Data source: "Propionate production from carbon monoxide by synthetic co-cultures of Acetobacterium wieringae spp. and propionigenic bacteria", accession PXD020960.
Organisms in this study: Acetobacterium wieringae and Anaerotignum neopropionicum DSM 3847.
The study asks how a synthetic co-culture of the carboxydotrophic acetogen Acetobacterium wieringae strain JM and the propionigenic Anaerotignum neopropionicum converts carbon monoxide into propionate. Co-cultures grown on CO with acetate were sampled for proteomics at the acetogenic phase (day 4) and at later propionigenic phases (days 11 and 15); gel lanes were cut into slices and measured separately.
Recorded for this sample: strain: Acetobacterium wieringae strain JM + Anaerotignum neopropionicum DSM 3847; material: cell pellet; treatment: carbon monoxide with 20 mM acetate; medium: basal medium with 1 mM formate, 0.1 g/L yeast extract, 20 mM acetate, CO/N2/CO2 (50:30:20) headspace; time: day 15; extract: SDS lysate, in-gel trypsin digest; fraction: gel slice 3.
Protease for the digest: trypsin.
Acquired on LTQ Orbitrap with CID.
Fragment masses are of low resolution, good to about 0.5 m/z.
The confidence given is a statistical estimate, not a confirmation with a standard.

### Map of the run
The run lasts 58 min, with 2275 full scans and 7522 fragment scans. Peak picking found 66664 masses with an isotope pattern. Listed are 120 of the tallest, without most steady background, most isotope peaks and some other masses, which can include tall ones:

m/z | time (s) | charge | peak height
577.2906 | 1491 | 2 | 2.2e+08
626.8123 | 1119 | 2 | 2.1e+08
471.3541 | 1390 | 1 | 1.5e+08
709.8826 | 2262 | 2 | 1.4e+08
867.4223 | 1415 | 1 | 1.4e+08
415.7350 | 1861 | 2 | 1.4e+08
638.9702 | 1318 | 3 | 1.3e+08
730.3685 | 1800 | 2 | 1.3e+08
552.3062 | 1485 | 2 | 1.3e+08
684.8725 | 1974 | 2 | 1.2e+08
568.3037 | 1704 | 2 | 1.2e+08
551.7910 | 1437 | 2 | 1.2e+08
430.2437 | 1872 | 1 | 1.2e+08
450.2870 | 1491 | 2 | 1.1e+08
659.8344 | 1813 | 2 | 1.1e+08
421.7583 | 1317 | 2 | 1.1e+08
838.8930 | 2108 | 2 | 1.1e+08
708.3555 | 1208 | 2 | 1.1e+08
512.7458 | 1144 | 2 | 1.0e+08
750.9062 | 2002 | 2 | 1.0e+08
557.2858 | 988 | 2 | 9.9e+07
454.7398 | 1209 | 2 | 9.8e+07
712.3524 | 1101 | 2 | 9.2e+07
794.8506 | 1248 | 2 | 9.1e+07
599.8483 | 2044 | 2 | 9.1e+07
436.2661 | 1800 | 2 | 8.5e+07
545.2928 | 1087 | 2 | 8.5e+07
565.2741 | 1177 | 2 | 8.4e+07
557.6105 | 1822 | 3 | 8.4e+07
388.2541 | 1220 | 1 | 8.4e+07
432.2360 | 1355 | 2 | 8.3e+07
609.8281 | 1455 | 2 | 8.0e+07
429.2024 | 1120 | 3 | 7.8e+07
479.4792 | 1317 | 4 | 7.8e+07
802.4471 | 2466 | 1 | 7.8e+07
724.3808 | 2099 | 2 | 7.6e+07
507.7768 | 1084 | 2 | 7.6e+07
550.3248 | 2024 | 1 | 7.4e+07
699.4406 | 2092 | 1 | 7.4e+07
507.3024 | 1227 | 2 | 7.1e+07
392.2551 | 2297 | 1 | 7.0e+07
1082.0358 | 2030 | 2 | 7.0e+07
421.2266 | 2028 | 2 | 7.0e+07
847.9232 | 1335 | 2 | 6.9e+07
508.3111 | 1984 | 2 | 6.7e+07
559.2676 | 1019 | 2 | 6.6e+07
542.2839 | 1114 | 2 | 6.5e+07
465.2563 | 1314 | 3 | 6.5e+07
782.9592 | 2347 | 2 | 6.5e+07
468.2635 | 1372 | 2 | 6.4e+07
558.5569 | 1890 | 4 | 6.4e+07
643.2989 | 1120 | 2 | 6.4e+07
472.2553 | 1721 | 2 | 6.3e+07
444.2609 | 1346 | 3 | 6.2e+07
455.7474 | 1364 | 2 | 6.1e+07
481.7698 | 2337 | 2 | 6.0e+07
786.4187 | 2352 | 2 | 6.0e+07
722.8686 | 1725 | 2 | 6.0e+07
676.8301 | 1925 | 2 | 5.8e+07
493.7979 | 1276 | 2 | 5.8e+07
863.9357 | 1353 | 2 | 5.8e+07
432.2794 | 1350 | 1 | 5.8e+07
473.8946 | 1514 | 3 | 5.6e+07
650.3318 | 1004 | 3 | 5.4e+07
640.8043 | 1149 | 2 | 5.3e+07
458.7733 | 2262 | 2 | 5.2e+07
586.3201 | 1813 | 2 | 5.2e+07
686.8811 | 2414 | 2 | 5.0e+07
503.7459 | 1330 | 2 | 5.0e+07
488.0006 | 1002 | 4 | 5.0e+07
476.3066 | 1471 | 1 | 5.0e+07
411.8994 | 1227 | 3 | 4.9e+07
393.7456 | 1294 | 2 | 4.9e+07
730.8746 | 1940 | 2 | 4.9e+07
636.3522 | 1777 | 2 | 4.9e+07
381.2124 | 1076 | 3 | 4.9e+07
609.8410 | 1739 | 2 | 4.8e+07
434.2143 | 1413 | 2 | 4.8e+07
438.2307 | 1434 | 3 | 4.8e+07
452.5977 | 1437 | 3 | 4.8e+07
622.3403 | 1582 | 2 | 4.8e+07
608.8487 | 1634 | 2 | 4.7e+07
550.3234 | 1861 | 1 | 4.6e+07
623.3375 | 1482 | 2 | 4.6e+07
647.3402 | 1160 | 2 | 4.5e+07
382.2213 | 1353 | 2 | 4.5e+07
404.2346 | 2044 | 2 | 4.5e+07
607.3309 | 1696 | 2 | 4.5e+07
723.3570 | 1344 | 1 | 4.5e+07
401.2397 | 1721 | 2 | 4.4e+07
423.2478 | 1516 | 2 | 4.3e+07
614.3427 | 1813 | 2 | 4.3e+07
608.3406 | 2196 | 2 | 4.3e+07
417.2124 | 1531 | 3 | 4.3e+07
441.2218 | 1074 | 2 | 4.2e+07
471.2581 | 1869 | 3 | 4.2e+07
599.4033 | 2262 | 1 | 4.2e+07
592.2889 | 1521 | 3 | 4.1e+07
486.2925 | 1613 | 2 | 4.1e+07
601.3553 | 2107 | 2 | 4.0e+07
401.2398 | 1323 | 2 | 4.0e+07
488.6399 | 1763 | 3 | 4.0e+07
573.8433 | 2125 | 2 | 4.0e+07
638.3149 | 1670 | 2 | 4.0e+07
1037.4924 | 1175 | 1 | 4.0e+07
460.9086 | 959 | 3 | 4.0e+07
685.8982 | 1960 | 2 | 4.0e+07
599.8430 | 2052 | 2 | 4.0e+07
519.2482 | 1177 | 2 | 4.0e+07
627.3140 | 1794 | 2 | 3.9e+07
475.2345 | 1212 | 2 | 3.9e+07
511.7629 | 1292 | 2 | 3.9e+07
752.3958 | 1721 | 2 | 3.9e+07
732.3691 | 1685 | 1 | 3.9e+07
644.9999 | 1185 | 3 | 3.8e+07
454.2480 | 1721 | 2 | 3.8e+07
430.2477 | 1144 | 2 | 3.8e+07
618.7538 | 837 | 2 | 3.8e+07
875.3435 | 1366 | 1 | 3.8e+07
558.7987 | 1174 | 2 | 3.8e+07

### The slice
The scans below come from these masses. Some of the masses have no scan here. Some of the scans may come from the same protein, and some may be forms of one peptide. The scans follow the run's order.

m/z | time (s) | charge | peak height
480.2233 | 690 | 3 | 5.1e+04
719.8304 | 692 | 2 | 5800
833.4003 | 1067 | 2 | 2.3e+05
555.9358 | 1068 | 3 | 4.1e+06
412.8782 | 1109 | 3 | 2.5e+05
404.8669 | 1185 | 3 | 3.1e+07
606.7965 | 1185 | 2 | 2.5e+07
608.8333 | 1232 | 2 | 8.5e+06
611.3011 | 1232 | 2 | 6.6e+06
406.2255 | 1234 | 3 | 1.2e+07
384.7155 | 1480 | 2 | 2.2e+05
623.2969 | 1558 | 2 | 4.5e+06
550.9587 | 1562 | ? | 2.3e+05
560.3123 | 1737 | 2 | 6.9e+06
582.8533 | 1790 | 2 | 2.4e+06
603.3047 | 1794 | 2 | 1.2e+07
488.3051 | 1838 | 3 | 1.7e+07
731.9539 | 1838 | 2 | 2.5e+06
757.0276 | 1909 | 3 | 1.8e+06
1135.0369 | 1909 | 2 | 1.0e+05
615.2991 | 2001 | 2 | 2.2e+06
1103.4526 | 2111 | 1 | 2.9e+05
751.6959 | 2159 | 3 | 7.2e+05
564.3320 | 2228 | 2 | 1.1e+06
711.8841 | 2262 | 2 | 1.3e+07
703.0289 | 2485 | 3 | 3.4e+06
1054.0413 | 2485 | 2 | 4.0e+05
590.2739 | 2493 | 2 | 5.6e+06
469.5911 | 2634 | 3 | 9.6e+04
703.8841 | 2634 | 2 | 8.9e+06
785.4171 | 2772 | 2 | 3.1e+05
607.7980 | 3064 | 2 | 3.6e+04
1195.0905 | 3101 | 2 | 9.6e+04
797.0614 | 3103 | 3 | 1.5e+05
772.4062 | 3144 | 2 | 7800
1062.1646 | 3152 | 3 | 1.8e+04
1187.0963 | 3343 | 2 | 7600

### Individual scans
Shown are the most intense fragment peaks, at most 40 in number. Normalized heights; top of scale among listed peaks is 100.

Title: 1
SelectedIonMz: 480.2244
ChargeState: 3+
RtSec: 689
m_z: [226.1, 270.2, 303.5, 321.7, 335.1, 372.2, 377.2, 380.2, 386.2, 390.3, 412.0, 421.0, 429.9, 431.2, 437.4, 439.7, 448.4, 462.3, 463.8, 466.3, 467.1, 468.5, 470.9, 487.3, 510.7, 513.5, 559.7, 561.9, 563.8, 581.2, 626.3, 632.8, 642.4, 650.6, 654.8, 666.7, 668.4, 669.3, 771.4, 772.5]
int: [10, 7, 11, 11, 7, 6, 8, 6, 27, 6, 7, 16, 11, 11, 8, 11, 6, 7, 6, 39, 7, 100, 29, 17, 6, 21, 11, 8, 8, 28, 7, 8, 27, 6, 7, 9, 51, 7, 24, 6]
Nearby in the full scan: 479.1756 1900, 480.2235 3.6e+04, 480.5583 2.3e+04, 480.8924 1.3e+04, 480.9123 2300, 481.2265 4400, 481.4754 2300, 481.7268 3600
Match: IRNEEESDYQR (very high)
From: Acetyltransferase (GNAT) family protein (ACWI_10640, A0A1F2PJC5, Acetobacterium wieringae)
Marked peaks: [(668.4, "y5"), (466.3, "y3"), (581.2, "y4"), (642.4, "b5"), (386.2, "b6(2+)"), (771.4, "b6"), (513.5, "b4"), (487.3, "b8(2+)"), (421.0, "b7-H2O(2+)"), (429.9, "b7(2+)"), (303.5, "y2"), (321.7, "b5(2+)"), (377.2, "b6-H2O(2+)"), (632.8, "b10(2+)"), (270.2, "b2"), (669.3, "y5 iso1"), (772.5, "b6 iso1"), (463.8, "y7(2+)")]

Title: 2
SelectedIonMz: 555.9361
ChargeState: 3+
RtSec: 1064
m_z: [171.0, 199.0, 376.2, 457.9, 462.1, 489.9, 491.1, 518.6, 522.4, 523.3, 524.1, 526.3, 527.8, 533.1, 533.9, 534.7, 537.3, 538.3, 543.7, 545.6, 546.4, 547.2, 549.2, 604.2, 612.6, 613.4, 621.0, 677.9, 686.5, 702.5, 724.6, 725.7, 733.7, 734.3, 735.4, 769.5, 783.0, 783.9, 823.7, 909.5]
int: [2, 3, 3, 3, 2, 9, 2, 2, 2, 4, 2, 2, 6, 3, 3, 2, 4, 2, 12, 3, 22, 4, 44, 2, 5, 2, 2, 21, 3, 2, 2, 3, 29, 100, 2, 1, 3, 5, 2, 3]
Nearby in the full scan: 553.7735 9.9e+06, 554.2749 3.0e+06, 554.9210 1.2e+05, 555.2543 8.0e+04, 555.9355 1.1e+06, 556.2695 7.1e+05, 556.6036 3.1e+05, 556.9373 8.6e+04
Match: VVINM[Oxidation]GLGDC[Carbamidomethyl]KDNSK (very high)
From: Large ribosomal subunit protein uL5 (rplE, A0A1F2PKA6, Acetobacterium wieringae)
Marked peaks: [(734.3, "y13(2+)"), (677.9, "y12(2+)"), (489.9, "y13(3+)"), (783.9, "y14(2+)"), (199.0, "b2"), (376.2, "y6(2+)"), (621.0, "y11(2+)")]

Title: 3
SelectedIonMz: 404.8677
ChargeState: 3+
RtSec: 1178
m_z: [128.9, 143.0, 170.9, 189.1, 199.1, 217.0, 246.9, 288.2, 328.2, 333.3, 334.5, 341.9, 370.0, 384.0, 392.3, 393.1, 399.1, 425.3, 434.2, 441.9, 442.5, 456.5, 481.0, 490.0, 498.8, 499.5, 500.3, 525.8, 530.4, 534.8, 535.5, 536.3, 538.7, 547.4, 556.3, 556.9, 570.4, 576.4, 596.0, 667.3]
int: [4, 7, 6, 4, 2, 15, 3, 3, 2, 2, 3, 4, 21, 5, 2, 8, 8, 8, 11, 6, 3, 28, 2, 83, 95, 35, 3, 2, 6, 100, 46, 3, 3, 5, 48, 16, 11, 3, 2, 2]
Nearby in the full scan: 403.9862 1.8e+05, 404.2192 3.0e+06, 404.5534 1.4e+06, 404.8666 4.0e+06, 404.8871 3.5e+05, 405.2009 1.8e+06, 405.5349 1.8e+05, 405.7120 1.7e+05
Match: TDEEAHELLR (very high)
From: Large ribosomal subunit protein uL5 (rplE, A0A1F2PKA6, Acetobacterium wieringae)
Marked peaks: [(498.8, "y8(2+)"), (490.0, "y8-H2O(2+)"), (556.3, "y9(2+)"), (370.0, "y6(2+)"), (217.0, "b2"), (434.2, "y7(2+)"), (530.4, "y4"), (189.1, "a2"), (334.5, "y5(2+)"), (288.2, "y2"), (199.1, "b2-H2O"), (667.3, "y5")]

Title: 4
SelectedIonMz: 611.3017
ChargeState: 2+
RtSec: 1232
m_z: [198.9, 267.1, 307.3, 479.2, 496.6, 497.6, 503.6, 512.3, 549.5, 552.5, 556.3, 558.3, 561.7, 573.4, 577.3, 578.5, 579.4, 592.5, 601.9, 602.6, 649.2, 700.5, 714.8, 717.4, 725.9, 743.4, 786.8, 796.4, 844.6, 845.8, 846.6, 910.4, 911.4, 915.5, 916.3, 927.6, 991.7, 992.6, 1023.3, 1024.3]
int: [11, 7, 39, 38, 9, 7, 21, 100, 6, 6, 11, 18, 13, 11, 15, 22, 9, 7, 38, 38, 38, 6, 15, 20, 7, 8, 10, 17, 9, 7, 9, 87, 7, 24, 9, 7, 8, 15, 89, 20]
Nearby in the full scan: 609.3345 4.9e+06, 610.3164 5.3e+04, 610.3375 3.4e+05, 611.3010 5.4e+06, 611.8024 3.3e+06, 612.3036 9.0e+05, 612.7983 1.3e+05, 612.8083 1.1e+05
Match: VVINM[Oxidation]GLGDC[Carbamidomethyl]K (very high)
From: Large ribosomal subunit protein uL5 (rplE, A0A1F2PKA6, Acetobacterium wieringae)
Marked peaks: [(512.3, "y9(2+)"), (1023.3, "y9"), (910.4, "y8"), (307.3, "y2"), (602.6, "parent-H2O(2+)"), (649.2, "y6"), (479.2, "y4"), (915.5, "b9"), (1024.3, "y9 iso1"), (796.4, "y7"), (561.7, "y10(2+)"), (556.3, "b5-NH3"), (573.4, "b5"), (916.3, "b9 iso1"), (743.4, "b7"), (911.4, "y8 iso1"), (592.5, "y5")]

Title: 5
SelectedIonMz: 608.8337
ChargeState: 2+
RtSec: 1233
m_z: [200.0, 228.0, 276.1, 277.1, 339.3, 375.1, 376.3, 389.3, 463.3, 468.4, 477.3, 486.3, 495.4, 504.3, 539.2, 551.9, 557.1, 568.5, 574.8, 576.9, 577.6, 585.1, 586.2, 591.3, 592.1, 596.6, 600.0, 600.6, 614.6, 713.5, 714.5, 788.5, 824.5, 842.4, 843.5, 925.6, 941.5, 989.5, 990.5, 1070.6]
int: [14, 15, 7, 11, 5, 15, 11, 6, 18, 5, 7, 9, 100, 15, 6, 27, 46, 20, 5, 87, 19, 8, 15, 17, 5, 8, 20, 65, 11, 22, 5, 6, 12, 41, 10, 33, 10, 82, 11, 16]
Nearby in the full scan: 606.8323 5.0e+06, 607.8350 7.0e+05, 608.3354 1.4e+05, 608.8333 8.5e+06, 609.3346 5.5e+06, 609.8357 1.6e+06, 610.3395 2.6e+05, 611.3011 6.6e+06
Match: NIM[Oxidation]EVPKLEK (very high)
From: Large ribosomal subunit protein uL5 (rplE, A0A1F2PKA6, Acetobacterium wieringae)
Marked peaks: [(495.4, "y8(2+)"), (989.5, "y8"), (600.6, "parent-NH3(2+)"), (842.4, "y7"), (551.9, "y9(2+)"), (713.5, "y6"), (600.0, "parent-H2O(2+)"), (1070.6, "b9"), (228.0, "b2"), (375.1, "b3"), (504.3, "b4"), (586.2, "b5-NH3"), (200.0, "a2"), (824.5, "y7-H2O"), (990.5, "y8 iso1"), (614.6, "y5"), (843.5, "y7 iso1"), (941.5, "b8"), (486.3, "b4-H2O"), (276.1, "y2"), (389.3, "y3"), (714.5, "y6 iso1")]

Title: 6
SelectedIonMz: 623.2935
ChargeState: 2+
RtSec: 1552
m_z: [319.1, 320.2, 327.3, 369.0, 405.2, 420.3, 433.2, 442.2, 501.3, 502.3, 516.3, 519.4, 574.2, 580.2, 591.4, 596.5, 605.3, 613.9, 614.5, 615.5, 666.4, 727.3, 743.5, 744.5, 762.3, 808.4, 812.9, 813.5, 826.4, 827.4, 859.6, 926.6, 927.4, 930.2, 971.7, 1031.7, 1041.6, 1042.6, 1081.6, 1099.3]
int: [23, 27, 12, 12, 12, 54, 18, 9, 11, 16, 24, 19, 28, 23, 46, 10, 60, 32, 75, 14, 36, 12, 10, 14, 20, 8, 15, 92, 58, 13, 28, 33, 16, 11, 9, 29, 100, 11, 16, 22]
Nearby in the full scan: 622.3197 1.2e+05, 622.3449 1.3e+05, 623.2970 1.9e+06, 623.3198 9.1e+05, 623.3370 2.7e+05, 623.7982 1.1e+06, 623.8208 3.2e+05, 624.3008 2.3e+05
Match: GM[Oxidation]DIM[Oxidation]FVTTAK (very high)
From: Large ribosomal subunit protein uL5 (rplE, A0A1F2PKA6, Acetobacterium wieringae)
Marked peaks: [(1041.6, "y9"), (813.5, "y7"), (614.5, "parent-H2O(2+)"), (826.4, "b7"), (420.3, "y4"), (666.4, "y6"), (926.6, "y8"), (320.2, "b3"), (319.1, "y3"), (580.2, "b5"), (1099.3, "b10"), (519.4, "y5"), (433.2, "b4"), (1081.6, "b10-H2O"), (502.3, "y5-NH3"), (827.4, "b7 iso1"), (727.3, "b6"), (405.2, "a4"), (1042.6, "y9 iso1"), (501.3, "y5-H2O"), (808.4, "b7-H2O")]

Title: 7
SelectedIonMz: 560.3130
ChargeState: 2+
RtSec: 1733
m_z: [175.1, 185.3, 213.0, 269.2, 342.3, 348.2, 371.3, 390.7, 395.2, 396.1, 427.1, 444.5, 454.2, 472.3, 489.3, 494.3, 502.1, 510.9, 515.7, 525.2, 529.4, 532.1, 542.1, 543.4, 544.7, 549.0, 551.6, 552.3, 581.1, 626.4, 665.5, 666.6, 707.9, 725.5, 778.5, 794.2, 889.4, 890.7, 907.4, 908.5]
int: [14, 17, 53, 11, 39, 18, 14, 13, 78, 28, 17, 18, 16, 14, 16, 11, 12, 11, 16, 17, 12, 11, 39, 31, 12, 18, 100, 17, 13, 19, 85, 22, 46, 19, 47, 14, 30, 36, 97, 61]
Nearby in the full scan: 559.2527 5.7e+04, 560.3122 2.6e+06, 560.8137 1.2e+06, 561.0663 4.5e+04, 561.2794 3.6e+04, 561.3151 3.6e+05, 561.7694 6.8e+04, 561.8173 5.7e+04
Match: VLEINGVGYR (very high)
From: Large ribosomal subunit protein uL6 (rplF, A0A136WCT2, Anaerotignum neopropionicum)
Marked peaks: [(551.6, "parent-H2O(2+)"), (907.4, "y8"), (665.5, "y6"), (395.2, "y3"), (908.5, "y8 iso1"), (213.0, "b2"), (778.5, "y7"), (342.3, "b3"), (396.1, "y3 iso1"), (666.6, "y6 iso1"), (725.5, "b7"), (626.4, "b6"), (185.3, "a2"), (454.2, "y8(2+)"), (175.1, "y1"), (510.9, "y9(2+)"), (494.3, "y4")]

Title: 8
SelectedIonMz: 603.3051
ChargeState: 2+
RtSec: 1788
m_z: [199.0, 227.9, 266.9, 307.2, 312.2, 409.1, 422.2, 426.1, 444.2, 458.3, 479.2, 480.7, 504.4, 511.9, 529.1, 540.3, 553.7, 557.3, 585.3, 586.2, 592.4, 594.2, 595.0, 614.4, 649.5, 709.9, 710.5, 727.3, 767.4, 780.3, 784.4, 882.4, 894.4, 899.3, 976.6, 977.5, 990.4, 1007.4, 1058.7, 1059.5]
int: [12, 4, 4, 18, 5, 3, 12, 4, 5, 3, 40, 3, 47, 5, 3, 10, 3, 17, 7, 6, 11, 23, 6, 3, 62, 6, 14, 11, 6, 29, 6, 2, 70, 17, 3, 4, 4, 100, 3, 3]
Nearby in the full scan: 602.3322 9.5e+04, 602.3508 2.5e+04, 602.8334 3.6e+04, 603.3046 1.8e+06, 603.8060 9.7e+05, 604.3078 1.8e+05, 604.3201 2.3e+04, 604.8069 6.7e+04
Compared with scan 4, this peptide measures about 15.99 Da lighter. Recurring here: scan 4's y2, y4, y5 and y6. Shifted by that mass: scan 4's b5 to 557.3, b7 to 727.3, b9 to 899.3, y7 to 780.3, y8 to 894.4.
Match: VVINMGLGDC[Carbamidomethyl]K (very high)
From: Large ribosomal subunit protein uL5 (rplE, A0A1F2PKA6, Acetobacterium wieringae)
Marked peaks: [(1007.4, "y9"), (894.4, "y8"), (649.5, "y6"), (504.4, "y9(2+)"), (479.2, "y4"), (780.3, "y7"), (594.2, "parent-H2O(2+)"), (307.2, "y2"), (557.3, "b5"), (899.3, "b9"), (710.5, "b7-NH3"), (422.2, "y3"), (199.0, "b2"), (592.4, "y5"), (727.3, "b7"), (540.3, "b5-NH3"), (784.4, "b8"), (767.4, "b8-NH3"), (312.2, "b3"), (426.1, "b4"), (990.4, "y9-NH3"), (409.1, "b4-NH3"), (553.7, "y10(2+)"), (1059.5, "b10"), (614.4, "b6"), (882.4, "b9-NH3")]

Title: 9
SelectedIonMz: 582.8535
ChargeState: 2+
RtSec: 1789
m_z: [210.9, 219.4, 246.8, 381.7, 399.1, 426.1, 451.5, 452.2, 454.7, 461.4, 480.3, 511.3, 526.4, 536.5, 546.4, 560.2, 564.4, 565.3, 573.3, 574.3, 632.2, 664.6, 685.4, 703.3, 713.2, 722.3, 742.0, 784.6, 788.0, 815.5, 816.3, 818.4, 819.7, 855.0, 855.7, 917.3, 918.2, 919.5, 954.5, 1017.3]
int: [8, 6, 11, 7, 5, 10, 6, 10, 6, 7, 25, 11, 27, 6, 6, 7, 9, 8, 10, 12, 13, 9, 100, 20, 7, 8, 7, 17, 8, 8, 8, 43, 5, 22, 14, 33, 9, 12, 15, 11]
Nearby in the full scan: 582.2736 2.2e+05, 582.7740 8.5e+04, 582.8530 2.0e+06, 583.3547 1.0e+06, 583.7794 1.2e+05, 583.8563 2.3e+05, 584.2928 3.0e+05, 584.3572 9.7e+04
Match: LPVAVPAGVDVK (very high)
From: Large ribosomal subunit protein uL6 (rplF, A0A136WCT2, Anaerotignum neopropionicum)
Marked peaks: [(685.4, "y7"), (526.4, "y11(2+)"), (480.3, "b5"), (784.6, "y8"), (954.5, "y10"), (855.7, "y9"), (919.5, "b10"), (452.2, "a5"), (210.9, "b2")]

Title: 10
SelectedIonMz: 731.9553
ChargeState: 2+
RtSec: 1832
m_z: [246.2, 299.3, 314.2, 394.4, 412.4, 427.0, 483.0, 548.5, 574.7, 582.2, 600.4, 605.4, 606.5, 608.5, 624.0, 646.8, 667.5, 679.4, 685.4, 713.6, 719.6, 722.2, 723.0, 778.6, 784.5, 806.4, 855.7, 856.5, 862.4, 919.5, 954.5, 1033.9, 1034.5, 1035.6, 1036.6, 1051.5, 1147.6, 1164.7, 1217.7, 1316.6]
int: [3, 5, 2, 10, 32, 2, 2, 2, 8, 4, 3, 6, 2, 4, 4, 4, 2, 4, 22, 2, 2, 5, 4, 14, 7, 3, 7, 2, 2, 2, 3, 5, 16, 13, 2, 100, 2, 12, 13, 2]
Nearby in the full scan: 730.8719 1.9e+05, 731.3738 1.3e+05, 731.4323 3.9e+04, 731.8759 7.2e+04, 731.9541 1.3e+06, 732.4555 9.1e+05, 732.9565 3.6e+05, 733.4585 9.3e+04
Against scan 9, this peptide measures about 298.20 Da heavier. Shared peaks include scan 9's y7, y8 and y10. Moved by the same mass: scan 9's b5 to 778.6 (b8 here), b10 to 1217.7 (b13 here).
Match: IGKLPVAVPAGVDVK (very high)
From: Large ribosomal subunit protein uL6 (rplF, A0A136WCT2, Anaerotignum neopropionicum)
Marked peaks: [(1051.5, "y11"), (412.4, "b4"), (685.4, "y7"), (1034.5, "y11-NH3"), (778.6, "b8"), (1217.7, "b13"), (1035.6, "y11-NH3 iso1"), (1164.7, "y12"), (394.4, "b4-H2O"), (784.5, "y8"), (299.3, "b3"), (679.4, "b7"), (608.5, "b6"), (646.8, "y13(2+)"), (246.2, "y2"), (954.5, "y10"), (1147.6, "y12-NH3")]

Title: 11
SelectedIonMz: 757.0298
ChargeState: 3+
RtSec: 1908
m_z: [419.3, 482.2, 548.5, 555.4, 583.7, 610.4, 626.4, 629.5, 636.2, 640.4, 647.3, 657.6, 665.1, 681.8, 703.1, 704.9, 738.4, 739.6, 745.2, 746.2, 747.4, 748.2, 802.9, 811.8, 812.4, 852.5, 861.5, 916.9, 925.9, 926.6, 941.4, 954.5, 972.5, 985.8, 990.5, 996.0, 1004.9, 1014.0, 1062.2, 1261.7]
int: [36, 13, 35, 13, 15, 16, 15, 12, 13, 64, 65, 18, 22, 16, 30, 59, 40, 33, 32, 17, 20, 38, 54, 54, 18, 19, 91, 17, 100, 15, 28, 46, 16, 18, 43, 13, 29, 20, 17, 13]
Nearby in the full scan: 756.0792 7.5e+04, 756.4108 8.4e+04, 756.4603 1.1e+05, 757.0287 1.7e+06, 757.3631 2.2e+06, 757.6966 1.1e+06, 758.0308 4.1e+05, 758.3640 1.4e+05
Match: SHPVEM[Oxidation]EDPAGIETIVEGTNK (high)
From: Large ribosomal subunit protein uL6 (rplF, A0A136WCT2, Anaerotignum neopropionicum)
Marked peaks: [(925.9, "b17(2+)"), (861.5, "y8"), (647.3, "y6"), (640.4, "b12(2+)"), (704.9, "b13(2+)"), (802.9, "b15-H2O(2+)"), (811.8, "b15(2+)"), (954.5, "b18(2+)"), (990.5, "y9"), (419.3, "y4"), (548.5, "y5"), (1004.9, "b19(2+)"), (941.4, "b8"), (665.1, "y13(2+)"), (1014.0, "y19-H2O(2+)"), (852.5, "b16-H2O(2+)"), (1062.2, "b20(2+)"), (972.5, "y9-H2O"), (583.7, "b11(2+)"), (555.4, "b10(2+)"), (996.0, "b19-H2O(2+)")]

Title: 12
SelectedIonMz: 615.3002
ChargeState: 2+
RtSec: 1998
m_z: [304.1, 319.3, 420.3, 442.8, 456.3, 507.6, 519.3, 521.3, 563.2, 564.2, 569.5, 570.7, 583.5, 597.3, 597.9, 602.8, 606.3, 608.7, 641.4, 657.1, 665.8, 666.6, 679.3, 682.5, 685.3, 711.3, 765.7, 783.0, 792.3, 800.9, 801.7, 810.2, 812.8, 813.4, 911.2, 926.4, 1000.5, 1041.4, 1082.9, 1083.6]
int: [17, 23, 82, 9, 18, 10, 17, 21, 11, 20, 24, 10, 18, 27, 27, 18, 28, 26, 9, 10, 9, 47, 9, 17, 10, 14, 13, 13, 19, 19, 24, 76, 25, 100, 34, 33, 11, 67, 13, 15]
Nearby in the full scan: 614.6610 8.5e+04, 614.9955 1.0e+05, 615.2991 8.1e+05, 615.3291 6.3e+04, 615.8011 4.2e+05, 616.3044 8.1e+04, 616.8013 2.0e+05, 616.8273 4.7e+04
Against scan 6, the neutral mass is about 15.99 Da lighter. The peaks in common include scan 6's y3, y4, y5, y6, y7, y8 and y9. Shifted by that mass: that scan's b3 to 304.1, b5 to 564.2, b6 to 711.3, b7 to 810.2, b10 to 1083.6.
Match: GMDIM[Oxidation]FVTTAK (very high)
From: Large ribosomal subunit protein uL5 (rplE, A0A1F2PKA6, Acetobacterium wieringae)
Marked peaks: [(813.4, "y7"), (420.3, "y4"), (810.2, "b7"), (1041.4, "y9"), (666.6, "y6"), (911.2, "b8"), (926.4, "y8"), (606.3, "parent-H2O(2+)"), (319.3, "y3"), (521.3, "y9(2+)"), (564.2, "b5"), (792.3, "b7-H2O"), (304.1, "b3"), (519.3, "y5"), (1083.6, "b10"), (711.3, "b6")]

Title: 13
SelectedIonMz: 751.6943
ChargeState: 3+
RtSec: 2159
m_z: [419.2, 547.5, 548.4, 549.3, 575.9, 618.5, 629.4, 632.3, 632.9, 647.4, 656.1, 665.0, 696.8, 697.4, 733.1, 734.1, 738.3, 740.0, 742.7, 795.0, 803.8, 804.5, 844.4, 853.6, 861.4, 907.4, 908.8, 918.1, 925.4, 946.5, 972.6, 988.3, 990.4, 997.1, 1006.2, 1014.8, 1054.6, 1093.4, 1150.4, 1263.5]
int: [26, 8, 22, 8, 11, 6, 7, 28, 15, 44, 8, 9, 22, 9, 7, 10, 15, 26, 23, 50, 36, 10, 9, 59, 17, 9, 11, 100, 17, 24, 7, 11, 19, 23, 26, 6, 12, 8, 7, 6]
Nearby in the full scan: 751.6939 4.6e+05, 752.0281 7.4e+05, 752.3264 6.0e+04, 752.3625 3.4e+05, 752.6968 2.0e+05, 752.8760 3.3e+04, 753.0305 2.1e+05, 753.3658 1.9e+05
Compared with scan 11, the neutral mass is about 16.01 Da lighter. Recurring here: that scan's y4, y5, y6, y8, y9 and y13(2+). Moved by the same mass, divided by the ion's charge: that scan's b8 to 925.4, b10(2+) to 547.5, b11(2+) to 575.9, b12(2+) to 632.3, b13(2+) to 696.8.
Match: SHPVEMEDPAGIETIVEGTNK (very high)
From: Large ribosomal subunit protein uL6 (rplF, A0A136WCT2, Anaerotignum neopropionicum)
Marked peaks: [(918.1, "b17(2+)"), (853.6, "b16(2+)"), (795.0, "b15-H2O(2+)"), (647.4, "y6"), (803.8, "b15(2+)"), (632.3, "b12(2+)"), (1006.2, "y19-H2O(2+)"), (419.2, "y4"), (946.5, "b18(2+)"), (997.1, "b19(2+)"), (696.8, "b13(2+)"), (548.4, "y5"), (990.4, "y9"), (925.4, "b8"), (861.4, "y8"), (738.3, "b14-H2O(2+)"), (575.9, "b11(2+)"), (665.0, "y13(2+)"), (844.4, "y8-NH3 or b16-H2O(2+)"), (907.4, "b8-H2O"), (549.3, "y5 iso1"), (1093.4, "b10"), (547.5, "b10(2+)"), (656.1, "y13-H2O(2+)"), (629.4, "y6-H2O"), (1150.4, "b11"), (972.6, "y9-H2O"), (1263.5, "b12"), (1014.8, "y19(2+)")]

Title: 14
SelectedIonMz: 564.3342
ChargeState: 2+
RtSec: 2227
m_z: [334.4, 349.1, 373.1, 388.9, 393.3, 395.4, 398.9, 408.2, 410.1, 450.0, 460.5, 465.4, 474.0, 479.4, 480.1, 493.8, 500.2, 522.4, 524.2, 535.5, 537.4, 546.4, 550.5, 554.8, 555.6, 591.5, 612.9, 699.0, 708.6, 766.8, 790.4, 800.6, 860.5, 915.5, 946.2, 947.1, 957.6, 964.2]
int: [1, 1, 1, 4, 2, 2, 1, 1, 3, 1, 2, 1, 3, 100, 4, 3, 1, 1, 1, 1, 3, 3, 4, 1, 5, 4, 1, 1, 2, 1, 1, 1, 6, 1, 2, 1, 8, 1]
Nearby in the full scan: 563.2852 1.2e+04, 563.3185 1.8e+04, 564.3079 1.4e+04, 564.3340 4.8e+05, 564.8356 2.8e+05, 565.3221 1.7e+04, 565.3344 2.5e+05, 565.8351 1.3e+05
Match: GLPPIIAAGRY (very high)
From: Aminodeoxychorismate/anthranilate synthase component II (FXB42_02540, A0A5D0WWY9, Acetobacterium wieringae)
Marked peaks: [(479.4, "y9(2+)"), (957.6, "y9"), (860.5, "y8"), (555.6, "parent-H2O(2+)"), (591.5, "b6"), (474.0, "b10(2+)"), (537.4, "y5")]

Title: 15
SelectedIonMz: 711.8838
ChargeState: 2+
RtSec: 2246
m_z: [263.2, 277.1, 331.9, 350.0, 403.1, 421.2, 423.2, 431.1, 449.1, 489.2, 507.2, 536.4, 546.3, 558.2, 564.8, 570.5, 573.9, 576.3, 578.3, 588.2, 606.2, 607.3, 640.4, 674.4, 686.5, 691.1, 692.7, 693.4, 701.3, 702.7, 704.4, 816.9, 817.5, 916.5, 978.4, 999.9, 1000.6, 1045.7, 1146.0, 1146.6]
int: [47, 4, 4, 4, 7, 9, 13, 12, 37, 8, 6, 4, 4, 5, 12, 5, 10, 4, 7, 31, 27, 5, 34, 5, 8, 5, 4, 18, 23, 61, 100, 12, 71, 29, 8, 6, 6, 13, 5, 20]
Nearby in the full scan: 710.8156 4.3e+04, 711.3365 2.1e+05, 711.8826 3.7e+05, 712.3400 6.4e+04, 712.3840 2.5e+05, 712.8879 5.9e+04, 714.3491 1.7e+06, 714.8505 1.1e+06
Match: YLTEVIPALM[Oxidation]EK (very high)
From: Large ribosomal subunit protein uL5 (rplE, A0A1F2PKA6, Acetobacterium wieringae)
Marked peaks: [(704.4, "y6"), (817.5, "y7"), (702.7, "parent-H2O(2+)"), (588.2, "b5-H2O"), (916.5, "y8"), (606.2, "b5"), (701.3, "b6-H2O"), (1146.6, "y10"), (1045.7, "y9"), (423.2, "y3"), (564.8, "y10-H2O(2+)"), (573.9, "y10(2+)"), (686.5, "y6-H2O"), (489.2, "b4-H2O"), (578.3, "a5"), (507.2, "b4"), (1000.6, "b9"), (277.1, "b2"), (536.4, "y4")]

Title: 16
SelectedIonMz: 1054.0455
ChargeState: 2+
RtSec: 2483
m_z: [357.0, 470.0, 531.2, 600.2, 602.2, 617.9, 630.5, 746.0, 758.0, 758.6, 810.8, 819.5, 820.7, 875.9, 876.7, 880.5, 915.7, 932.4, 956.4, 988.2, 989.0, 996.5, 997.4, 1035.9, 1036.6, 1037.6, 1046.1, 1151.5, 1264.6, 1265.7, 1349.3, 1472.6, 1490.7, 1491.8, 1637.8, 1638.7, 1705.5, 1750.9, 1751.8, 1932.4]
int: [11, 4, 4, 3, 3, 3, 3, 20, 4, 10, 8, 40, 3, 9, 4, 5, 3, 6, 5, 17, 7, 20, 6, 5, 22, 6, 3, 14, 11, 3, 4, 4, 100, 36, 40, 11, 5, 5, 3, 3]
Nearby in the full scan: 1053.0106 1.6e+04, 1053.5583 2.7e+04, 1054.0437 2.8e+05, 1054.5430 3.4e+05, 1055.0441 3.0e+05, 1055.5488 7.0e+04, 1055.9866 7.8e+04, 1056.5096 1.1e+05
Match: DQLIFPEIDYDKVEQVR (very high)
From: Large ribosomal subunit protein uL5 (rplE, A0A1F2PKA6, Acetobacterium wieringae)
Marked peaks: [(1490.7, "y12"), (1637.8, "y13"), (819.5, "y13(2+)"), (1491.8, "y12 iso1"), (1036.6, "y8"), (746.0, "y12(2+)"), (996.5, "y16(2+)"), (1151.5, "y9"), (1638.7, "y13 iso1"), (357.0, "b3"), (1264.6, "y10"), (758.6, "y6"), (875.9, "y14(2+)"), (1037.6, "y8 iso1"), (932.4, "y15(2+)"), (1750.9, "y14"), (956.4, "b8"), (470.0, "b4"), (1472.6, "y12-H2O"), (531.2, "y4"), (600.2, "b5-NH3"), (1751.8, "y14 iso1"), (1265.7, "y10 iso1"), (630.5, "y5")]

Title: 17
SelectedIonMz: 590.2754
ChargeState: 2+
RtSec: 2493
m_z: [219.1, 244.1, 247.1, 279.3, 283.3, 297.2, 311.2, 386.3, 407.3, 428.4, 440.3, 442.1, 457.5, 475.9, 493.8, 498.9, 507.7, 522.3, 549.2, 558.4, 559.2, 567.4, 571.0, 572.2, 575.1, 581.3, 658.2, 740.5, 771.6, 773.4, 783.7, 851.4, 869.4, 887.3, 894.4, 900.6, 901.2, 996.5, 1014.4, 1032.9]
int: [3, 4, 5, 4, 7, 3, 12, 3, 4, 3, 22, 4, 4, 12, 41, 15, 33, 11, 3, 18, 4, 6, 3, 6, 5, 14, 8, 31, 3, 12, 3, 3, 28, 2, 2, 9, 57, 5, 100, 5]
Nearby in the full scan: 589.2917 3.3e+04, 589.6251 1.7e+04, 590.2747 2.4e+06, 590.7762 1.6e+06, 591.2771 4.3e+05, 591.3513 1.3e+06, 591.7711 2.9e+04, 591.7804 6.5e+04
Match: M[Oxidation]YEFADKLF (very high)
From: Large ribosomal subunit protein uL5 (rplE, A0A1F2PKA6, Acetobacterium wieringae)
Marked peaks: [(1014.4, "b8"), (901.2, "b7"), (507.7, "b8(2+) or y8-H2O(2+)"), (740.5, "y6"), (869.4, "y7"), (440.3, "b3"), (498.9, "b8-H2O(2+)"), (581.3, "parent-H2O(2+)"), (311.2, "b2"), (773.4, "b6"), (522.3, "y4"), (658.2, "b5"), (283.3, "a2"), (996.5, "b8-H2O"), (279.3, "y2"), (407.3, "y3"), (851.4, "y7-H2O"), (297.2, "y5(2+)")]

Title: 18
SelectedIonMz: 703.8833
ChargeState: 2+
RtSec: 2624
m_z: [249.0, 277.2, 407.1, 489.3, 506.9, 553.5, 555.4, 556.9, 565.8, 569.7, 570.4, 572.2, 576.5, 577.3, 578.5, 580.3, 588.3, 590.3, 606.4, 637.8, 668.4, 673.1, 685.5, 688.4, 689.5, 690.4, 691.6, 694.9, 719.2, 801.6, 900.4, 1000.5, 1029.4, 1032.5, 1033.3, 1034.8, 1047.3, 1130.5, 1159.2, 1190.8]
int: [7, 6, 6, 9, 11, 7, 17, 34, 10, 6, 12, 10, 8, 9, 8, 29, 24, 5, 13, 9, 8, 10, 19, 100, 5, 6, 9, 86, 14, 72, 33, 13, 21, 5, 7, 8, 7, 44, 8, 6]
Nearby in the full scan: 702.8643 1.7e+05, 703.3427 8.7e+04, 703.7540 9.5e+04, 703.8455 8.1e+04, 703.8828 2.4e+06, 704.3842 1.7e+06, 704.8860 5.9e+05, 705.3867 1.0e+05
Compared with scan 15, this peptide measures about 16.00 Da lighter. The peaks in common include that scan's b2, b5 and b9. Shifted by that mass: scan 15's y3 to 407.1, y6 to 688.4, y7 to 801.6, y8 to 900.4, y9 to 1029.4.
Match: YLTEVIPALMEK (very high)
From: Large ribosomal subunit protein uL5 (rplE, A0A1F2PKA6, Acetobacterium wieringae)
Marked peaks: [(688.4, "y6"), (694.9, "parent-H2O(2+)"), (801.6, "y7"), (1130.5, "y10"), (556.9, "y10-H2O(2+)"), (900.4, "y8"), (588.3, "b5-H2O"), (1029.4, "y9"), (719.2, "b6"), (1000.5, "b9"), (606.4, "b5"), (565.8, "y10(2+)"), (489.3, "b4-H2O"), (249.0, "a2"), (407.1, "y3"), (277.2, "b2"), (689.5, "y6 iso1")]

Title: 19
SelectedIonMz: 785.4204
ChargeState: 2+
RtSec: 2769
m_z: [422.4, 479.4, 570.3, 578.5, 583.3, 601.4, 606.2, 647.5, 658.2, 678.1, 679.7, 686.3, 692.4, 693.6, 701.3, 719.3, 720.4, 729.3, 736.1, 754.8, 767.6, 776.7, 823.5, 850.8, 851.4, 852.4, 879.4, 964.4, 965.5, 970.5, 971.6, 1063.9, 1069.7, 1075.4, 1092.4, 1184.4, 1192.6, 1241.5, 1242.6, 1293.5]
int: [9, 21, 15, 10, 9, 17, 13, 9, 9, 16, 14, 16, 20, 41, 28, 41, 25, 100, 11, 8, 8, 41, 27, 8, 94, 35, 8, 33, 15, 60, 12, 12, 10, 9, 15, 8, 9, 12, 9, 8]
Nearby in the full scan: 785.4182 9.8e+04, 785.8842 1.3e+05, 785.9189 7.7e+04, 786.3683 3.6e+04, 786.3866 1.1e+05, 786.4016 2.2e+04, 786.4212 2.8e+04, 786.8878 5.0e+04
Compared with scan 15, the neutral mass is about 147.07 Da heavier. Shared peaks include that scan's b5. Moved by the same mass: that scan's y3 to 570.3 (y4 here), y6 to 851.4 (y7 here), y7 to 964.4 (y8 here), y9 to 1192.6 (y10 here), y10 to 1293.5 (y11 here).
Match: YLTEVIPALM[Oxidation]EKF (very high)
From: Large ribosomal subunit protein uL5 (rplE, A0A1F2PKA6, Acetobacterium wieringae)
Marked peaks: [(851.4, "y7"), (719.3, "b6"), (776.7, "parent-H2O(2+)"), (852.4, "y7 iso1"), (964.4, "y8"), (701.3, "b6-H2O"), (720.4, "b6 iso1"), (570.3, "y4"), (965.5, "y8 iso1"), (606.2, "b5"), (647.5, "y11(2+)"), (1192.6, "y10"), (1293.5, "y11")]

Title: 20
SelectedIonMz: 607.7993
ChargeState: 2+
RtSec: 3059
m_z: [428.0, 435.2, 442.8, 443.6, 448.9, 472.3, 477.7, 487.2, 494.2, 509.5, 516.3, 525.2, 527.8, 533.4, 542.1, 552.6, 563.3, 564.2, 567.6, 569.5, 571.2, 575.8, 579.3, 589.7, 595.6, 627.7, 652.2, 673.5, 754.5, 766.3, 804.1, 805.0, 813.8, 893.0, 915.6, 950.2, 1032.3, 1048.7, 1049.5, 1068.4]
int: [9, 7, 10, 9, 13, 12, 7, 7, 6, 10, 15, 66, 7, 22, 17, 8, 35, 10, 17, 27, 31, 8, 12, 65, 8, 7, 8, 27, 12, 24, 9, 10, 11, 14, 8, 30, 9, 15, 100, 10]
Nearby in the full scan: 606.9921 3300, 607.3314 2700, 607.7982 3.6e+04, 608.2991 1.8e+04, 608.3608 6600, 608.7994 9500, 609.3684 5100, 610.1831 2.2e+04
Match: no peptide assigned

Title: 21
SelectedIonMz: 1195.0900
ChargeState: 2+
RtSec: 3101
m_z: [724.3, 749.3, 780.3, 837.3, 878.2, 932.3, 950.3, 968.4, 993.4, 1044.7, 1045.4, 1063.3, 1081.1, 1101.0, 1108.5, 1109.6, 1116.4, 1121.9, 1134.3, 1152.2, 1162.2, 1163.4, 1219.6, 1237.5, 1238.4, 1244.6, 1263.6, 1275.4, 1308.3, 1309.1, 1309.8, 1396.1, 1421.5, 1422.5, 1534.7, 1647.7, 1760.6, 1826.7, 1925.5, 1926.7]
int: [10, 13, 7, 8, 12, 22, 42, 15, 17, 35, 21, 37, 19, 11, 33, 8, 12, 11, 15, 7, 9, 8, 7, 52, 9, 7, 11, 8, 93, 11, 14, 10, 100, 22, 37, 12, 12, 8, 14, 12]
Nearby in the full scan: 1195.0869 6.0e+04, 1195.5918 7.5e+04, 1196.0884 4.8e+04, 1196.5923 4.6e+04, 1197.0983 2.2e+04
Match: STLPDDLLIIAEDDEGEVM[Oxidation]AVK (very high)
From: Aminodeoxychorismate/anthranilate synthase component II (FXB42_02540, A0A5D0WWY9, Acetobacterium wieringae)
Marked peaks: [(1421.5, "y13"), (1308.3, "y12"), (1237.5, "y11"), (950.3, "b9-H2O"), (1063.3, "b10-H2O"), (1534.7, "y14"), (1044.7, "y19(2+)"), (1108.5, "y10"), (1422.5, "y13 iso1"), (993.4, "y9"), (968.4, "b9"), (1134.3, "b11-H2O"), (749.3, "y7"), (1647.7, "y15"), (1760.6, "y16"), (878.2, "y8"), (1101.0, "y20(2+)"), (1263.6, "b12-H2O"), (724.3, "b7-H2O"), (1238.4, "y11 iso1"), (837.3, "b8-H2O"), (1826.7, "b17"), (1109.6, "y10 iso1"), (1219.6, "y11-H2O")]

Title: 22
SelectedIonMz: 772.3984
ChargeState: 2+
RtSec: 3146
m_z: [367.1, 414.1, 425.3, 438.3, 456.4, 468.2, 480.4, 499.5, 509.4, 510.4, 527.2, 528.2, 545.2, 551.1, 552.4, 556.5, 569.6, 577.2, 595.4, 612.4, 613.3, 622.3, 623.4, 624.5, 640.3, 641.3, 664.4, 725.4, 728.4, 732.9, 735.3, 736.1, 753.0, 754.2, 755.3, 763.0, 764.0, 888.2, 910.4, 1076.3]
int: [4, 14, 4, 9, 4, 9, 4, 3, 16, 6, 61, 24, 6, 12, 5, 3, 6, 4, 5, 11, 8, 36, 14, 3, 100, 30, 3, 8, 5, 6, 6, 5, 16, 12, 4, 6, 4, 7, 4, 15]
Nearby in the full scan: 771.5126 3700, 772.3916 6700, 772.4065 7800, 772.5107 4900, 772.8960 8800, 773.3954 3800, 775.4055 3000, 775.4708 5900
Match: TLIFNMVTGVTQGY (low)
From: Large ribosomal subunit protein uL6 (rplF, A0A136WCT2, Anaerotignum neopropionicum), if the peptide is right
Marked peaks: [(1076.3, "b10"), (468.2, "y4"), (725.4, "y7"), (367.1, "y3")]

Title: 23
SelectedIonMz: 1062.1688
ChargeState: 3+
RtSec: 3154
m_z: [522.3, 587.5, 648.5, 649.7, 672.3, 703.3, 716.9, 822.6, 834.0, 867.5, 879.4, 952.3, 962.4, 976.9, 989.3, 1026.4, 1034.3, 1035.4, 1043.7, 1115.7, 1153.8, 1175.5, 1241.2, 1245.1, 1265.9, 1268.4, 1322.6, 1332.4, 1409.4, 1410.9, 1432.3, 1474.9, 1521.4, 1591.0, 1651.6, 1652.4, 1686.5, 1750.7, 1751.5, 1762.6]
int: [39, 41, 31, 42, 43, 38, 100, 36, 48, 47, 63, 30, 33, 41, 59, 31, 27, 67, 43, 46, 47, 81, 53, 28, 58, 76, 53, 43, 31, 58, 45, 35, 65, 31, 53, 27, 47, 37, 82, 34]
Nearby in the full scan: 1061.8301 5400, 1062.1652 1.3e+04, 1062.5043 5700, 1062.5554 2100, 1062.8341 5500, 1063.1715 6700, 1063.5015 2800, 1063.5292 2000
Match: unidentified

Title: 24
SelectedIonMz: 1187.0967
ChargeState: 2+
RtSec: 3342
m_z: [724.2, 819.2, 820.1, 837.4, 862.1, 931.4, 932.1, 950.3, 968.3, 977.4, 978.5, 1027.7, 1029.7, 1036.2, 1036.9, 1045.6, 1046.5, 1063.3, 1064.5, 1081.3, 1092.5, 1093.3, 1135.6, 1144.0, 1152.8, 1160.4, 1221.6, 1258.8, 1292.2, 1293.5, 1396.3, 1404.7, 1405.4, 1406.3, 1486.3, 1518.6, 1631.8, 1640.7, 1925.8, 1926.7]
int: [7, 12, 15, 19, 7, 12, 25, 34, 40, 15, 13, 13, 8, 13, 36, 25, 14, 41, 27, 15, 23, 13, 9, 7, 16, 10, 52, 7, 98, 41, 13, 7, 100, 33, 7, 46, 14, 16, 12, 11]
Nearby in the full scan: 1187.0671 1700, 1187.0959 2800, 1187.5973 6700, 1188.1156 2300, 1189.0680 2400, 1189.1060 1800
Compared with scan 21, this peptide measures about 15.99 Da lighter. Shared peaks include that scan's b9. Moved by the same mass: that scan's y8 to 862.1, y9 to 977.4, y10 to 1092.5, y11 to 1221.6, y12 to 1292.2.
Match: STLPDDLLIIAEDDEGEVMAVK (very high)
From: Aminodeoxychorismate/anthranilate synthase component II (FXB42_02540, A0A5D0WWY9, Acetobacterium wieringae)
Marked peaks: [(1405.4, "y13"), (1292.2, "y12"), (1221.6, "y11"), (1518.6, "y14"), (968.3, "b9"), (1036.9, "y19(2+)"), (950.3, "b9-H2O"), (1406.3, "y13 iso1"), (1092.5, "y10"), (837.4, "b8-H2O"), (1640.7, "b15"), (1081.3, "b10"), (977.4, "y9"), (1631.8, "y15"), (1027.7, "y19-H2O(2+)"), (1093.3, "y10 iso1"), (1925.8, "b18"), (1926.7, "b18 iso1"), (724.2, "b7-H2O"), (862.1, "y8"), (1144.0, "y21(2+)")]

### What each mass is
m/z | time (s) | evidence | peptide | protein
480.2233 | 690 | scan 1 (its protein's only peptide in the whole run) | IRNEEESDYQR | Acetyltransferase (GNAT) family protein (A0A1F2PJC5) (rests on one peptide)
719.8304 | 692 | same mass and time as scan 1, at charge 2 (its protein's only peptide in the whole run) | IRNEEESDYQR | Acetyltransferase (GNAT) family protein (A0A1F2PJC5) (rests on one peptide)
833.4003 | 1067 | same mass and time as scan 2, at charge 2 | VVINM[Oxidation]GLGDC[Carbamidomethyl]KDNSK | rplE
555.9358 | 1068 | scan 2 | VVINM[Oxidation]GLGDC[Carbamidomethyl]KDNSK | rplE
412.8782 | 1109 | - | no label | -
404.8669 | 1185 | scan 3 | TDEEAHELLR | rplE
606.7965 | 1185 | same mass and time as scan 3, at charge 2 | TDEEAHELLR | rplE
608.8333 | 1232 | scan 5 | NIM[Oxidation]EVPKLEK | rplE
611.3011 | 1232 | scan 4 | VVINM[Oxidation]GLGDC[Carbamidomethyl]K | rplE
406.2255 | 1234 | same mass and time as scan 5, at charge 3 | NIM[Oxidation]EVPKLEK | rplE
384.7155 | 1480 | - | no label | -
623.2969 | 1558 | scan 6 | GM[Oxidation]DIM[Oxidation]FVTTAK | rplE
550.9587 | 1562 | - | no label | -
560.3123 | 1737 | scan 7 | VLEINGVGYR | rplF
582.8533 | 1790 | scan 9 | LPVAVPAGVDVK | rplF
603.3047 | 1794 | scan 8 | VVINMGLGDC[Carbamidomethyl]K | rplE
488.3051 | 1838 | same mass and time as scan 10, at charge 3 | IGKLPVAVPAGVDVK | rplF
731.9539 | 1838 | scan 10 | IGKLPVAVPAGVDVK | rplF
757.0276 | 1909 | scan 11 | SHPVEM[Oxidation]EDPAGIETIVEGTNK | rplF
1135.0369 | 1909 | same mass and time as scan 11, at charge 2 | SHPVEM[Oxidation]EDPAGIETIVEGTNK | rplF
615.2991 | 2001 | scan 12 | GMDIM[Oxidation]FVTTAK | rplE
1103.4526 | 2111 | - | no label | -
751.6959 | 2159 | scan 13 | SHPVEMEDPAGIETIVEGTNK | rplF
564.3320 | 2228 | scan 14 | GLPPIIAAGRY | Aminodeoxychorismate/anthranilate synthase component II (A0A5D0WWY9)
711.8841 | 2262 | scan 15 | YLTEVIPALM[Oxidation]EK | rplE
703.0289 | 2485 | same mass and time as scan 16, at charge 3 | DQLIFPEIDYDKVEQVR | rplE
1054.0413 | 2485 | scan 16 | DQLIFPEIDYDKVEQVR | rplE
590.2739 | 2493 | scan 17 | M[Oxidation]YEFADKLF | rplE
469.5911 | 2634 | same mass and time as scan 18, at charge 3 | YLTEVIPALMEK | rplE
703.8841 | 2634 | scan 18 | YLTEVIPALMEK | rplE
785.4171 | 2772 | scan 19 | YLTEVIPALM[Oxidation]EKF | rplE
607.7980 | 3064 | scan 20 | no label | -
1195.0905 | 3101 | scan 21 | STLPDDLLIIAEDDEGEVM[Oxidation]AVK | Aminodeoxychorismate/anthranilate synthase component II (A0A5D0WWY9)
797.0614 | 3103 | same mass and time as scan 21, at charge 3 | STLPDDLLIIAEDDEGEVM[Oxidation]AVK | Aminodeoxychorismate/anthranilate synthase component II (A0A5D0WWY9)
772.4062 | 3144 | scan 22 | TLIFNMVTGVTQGY (uncertain) | rplF, if the peptide is right
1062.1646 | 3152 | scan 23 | no label | -
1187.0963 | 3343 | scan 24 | STLPDDLLIIAEDDEGEVMAVK | Aminodeoxychorismate/anthranilate synthase component II (A0A5D0WWY9)

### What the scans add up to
- Scans 2, 3, 4, 5, 6, 8, 12, 15, 16, 17, 18 and 19: 9 peptides of Large ribosomal subunit protein uL5 (rplE, A0A1F2PKA6, Acetobacterium wieringae). These scans cover residues 8-20, 24-48, 96-104 and 134-171 of its 180 residues.
- Scans 7, 9, 10, 11 and 13: 4 peptides of Large ribosomal subunit protein uL6 (rplF, A0A136WCT2, Anaerotignum neopropionicum). These scans cover residues 4-18, 87-96 and 111-131 of its 180 residues. Scan 22 may belong here too.
- Scans 14, 21 and 24: 2 peptides of Aminodeoxychorismate/anthranilate synthase component II (FXB42_02540, A0A5D0WWY9, Acetobacterium wieringae). These scans cover residues 118-128 and 136-157 of its 192 residues.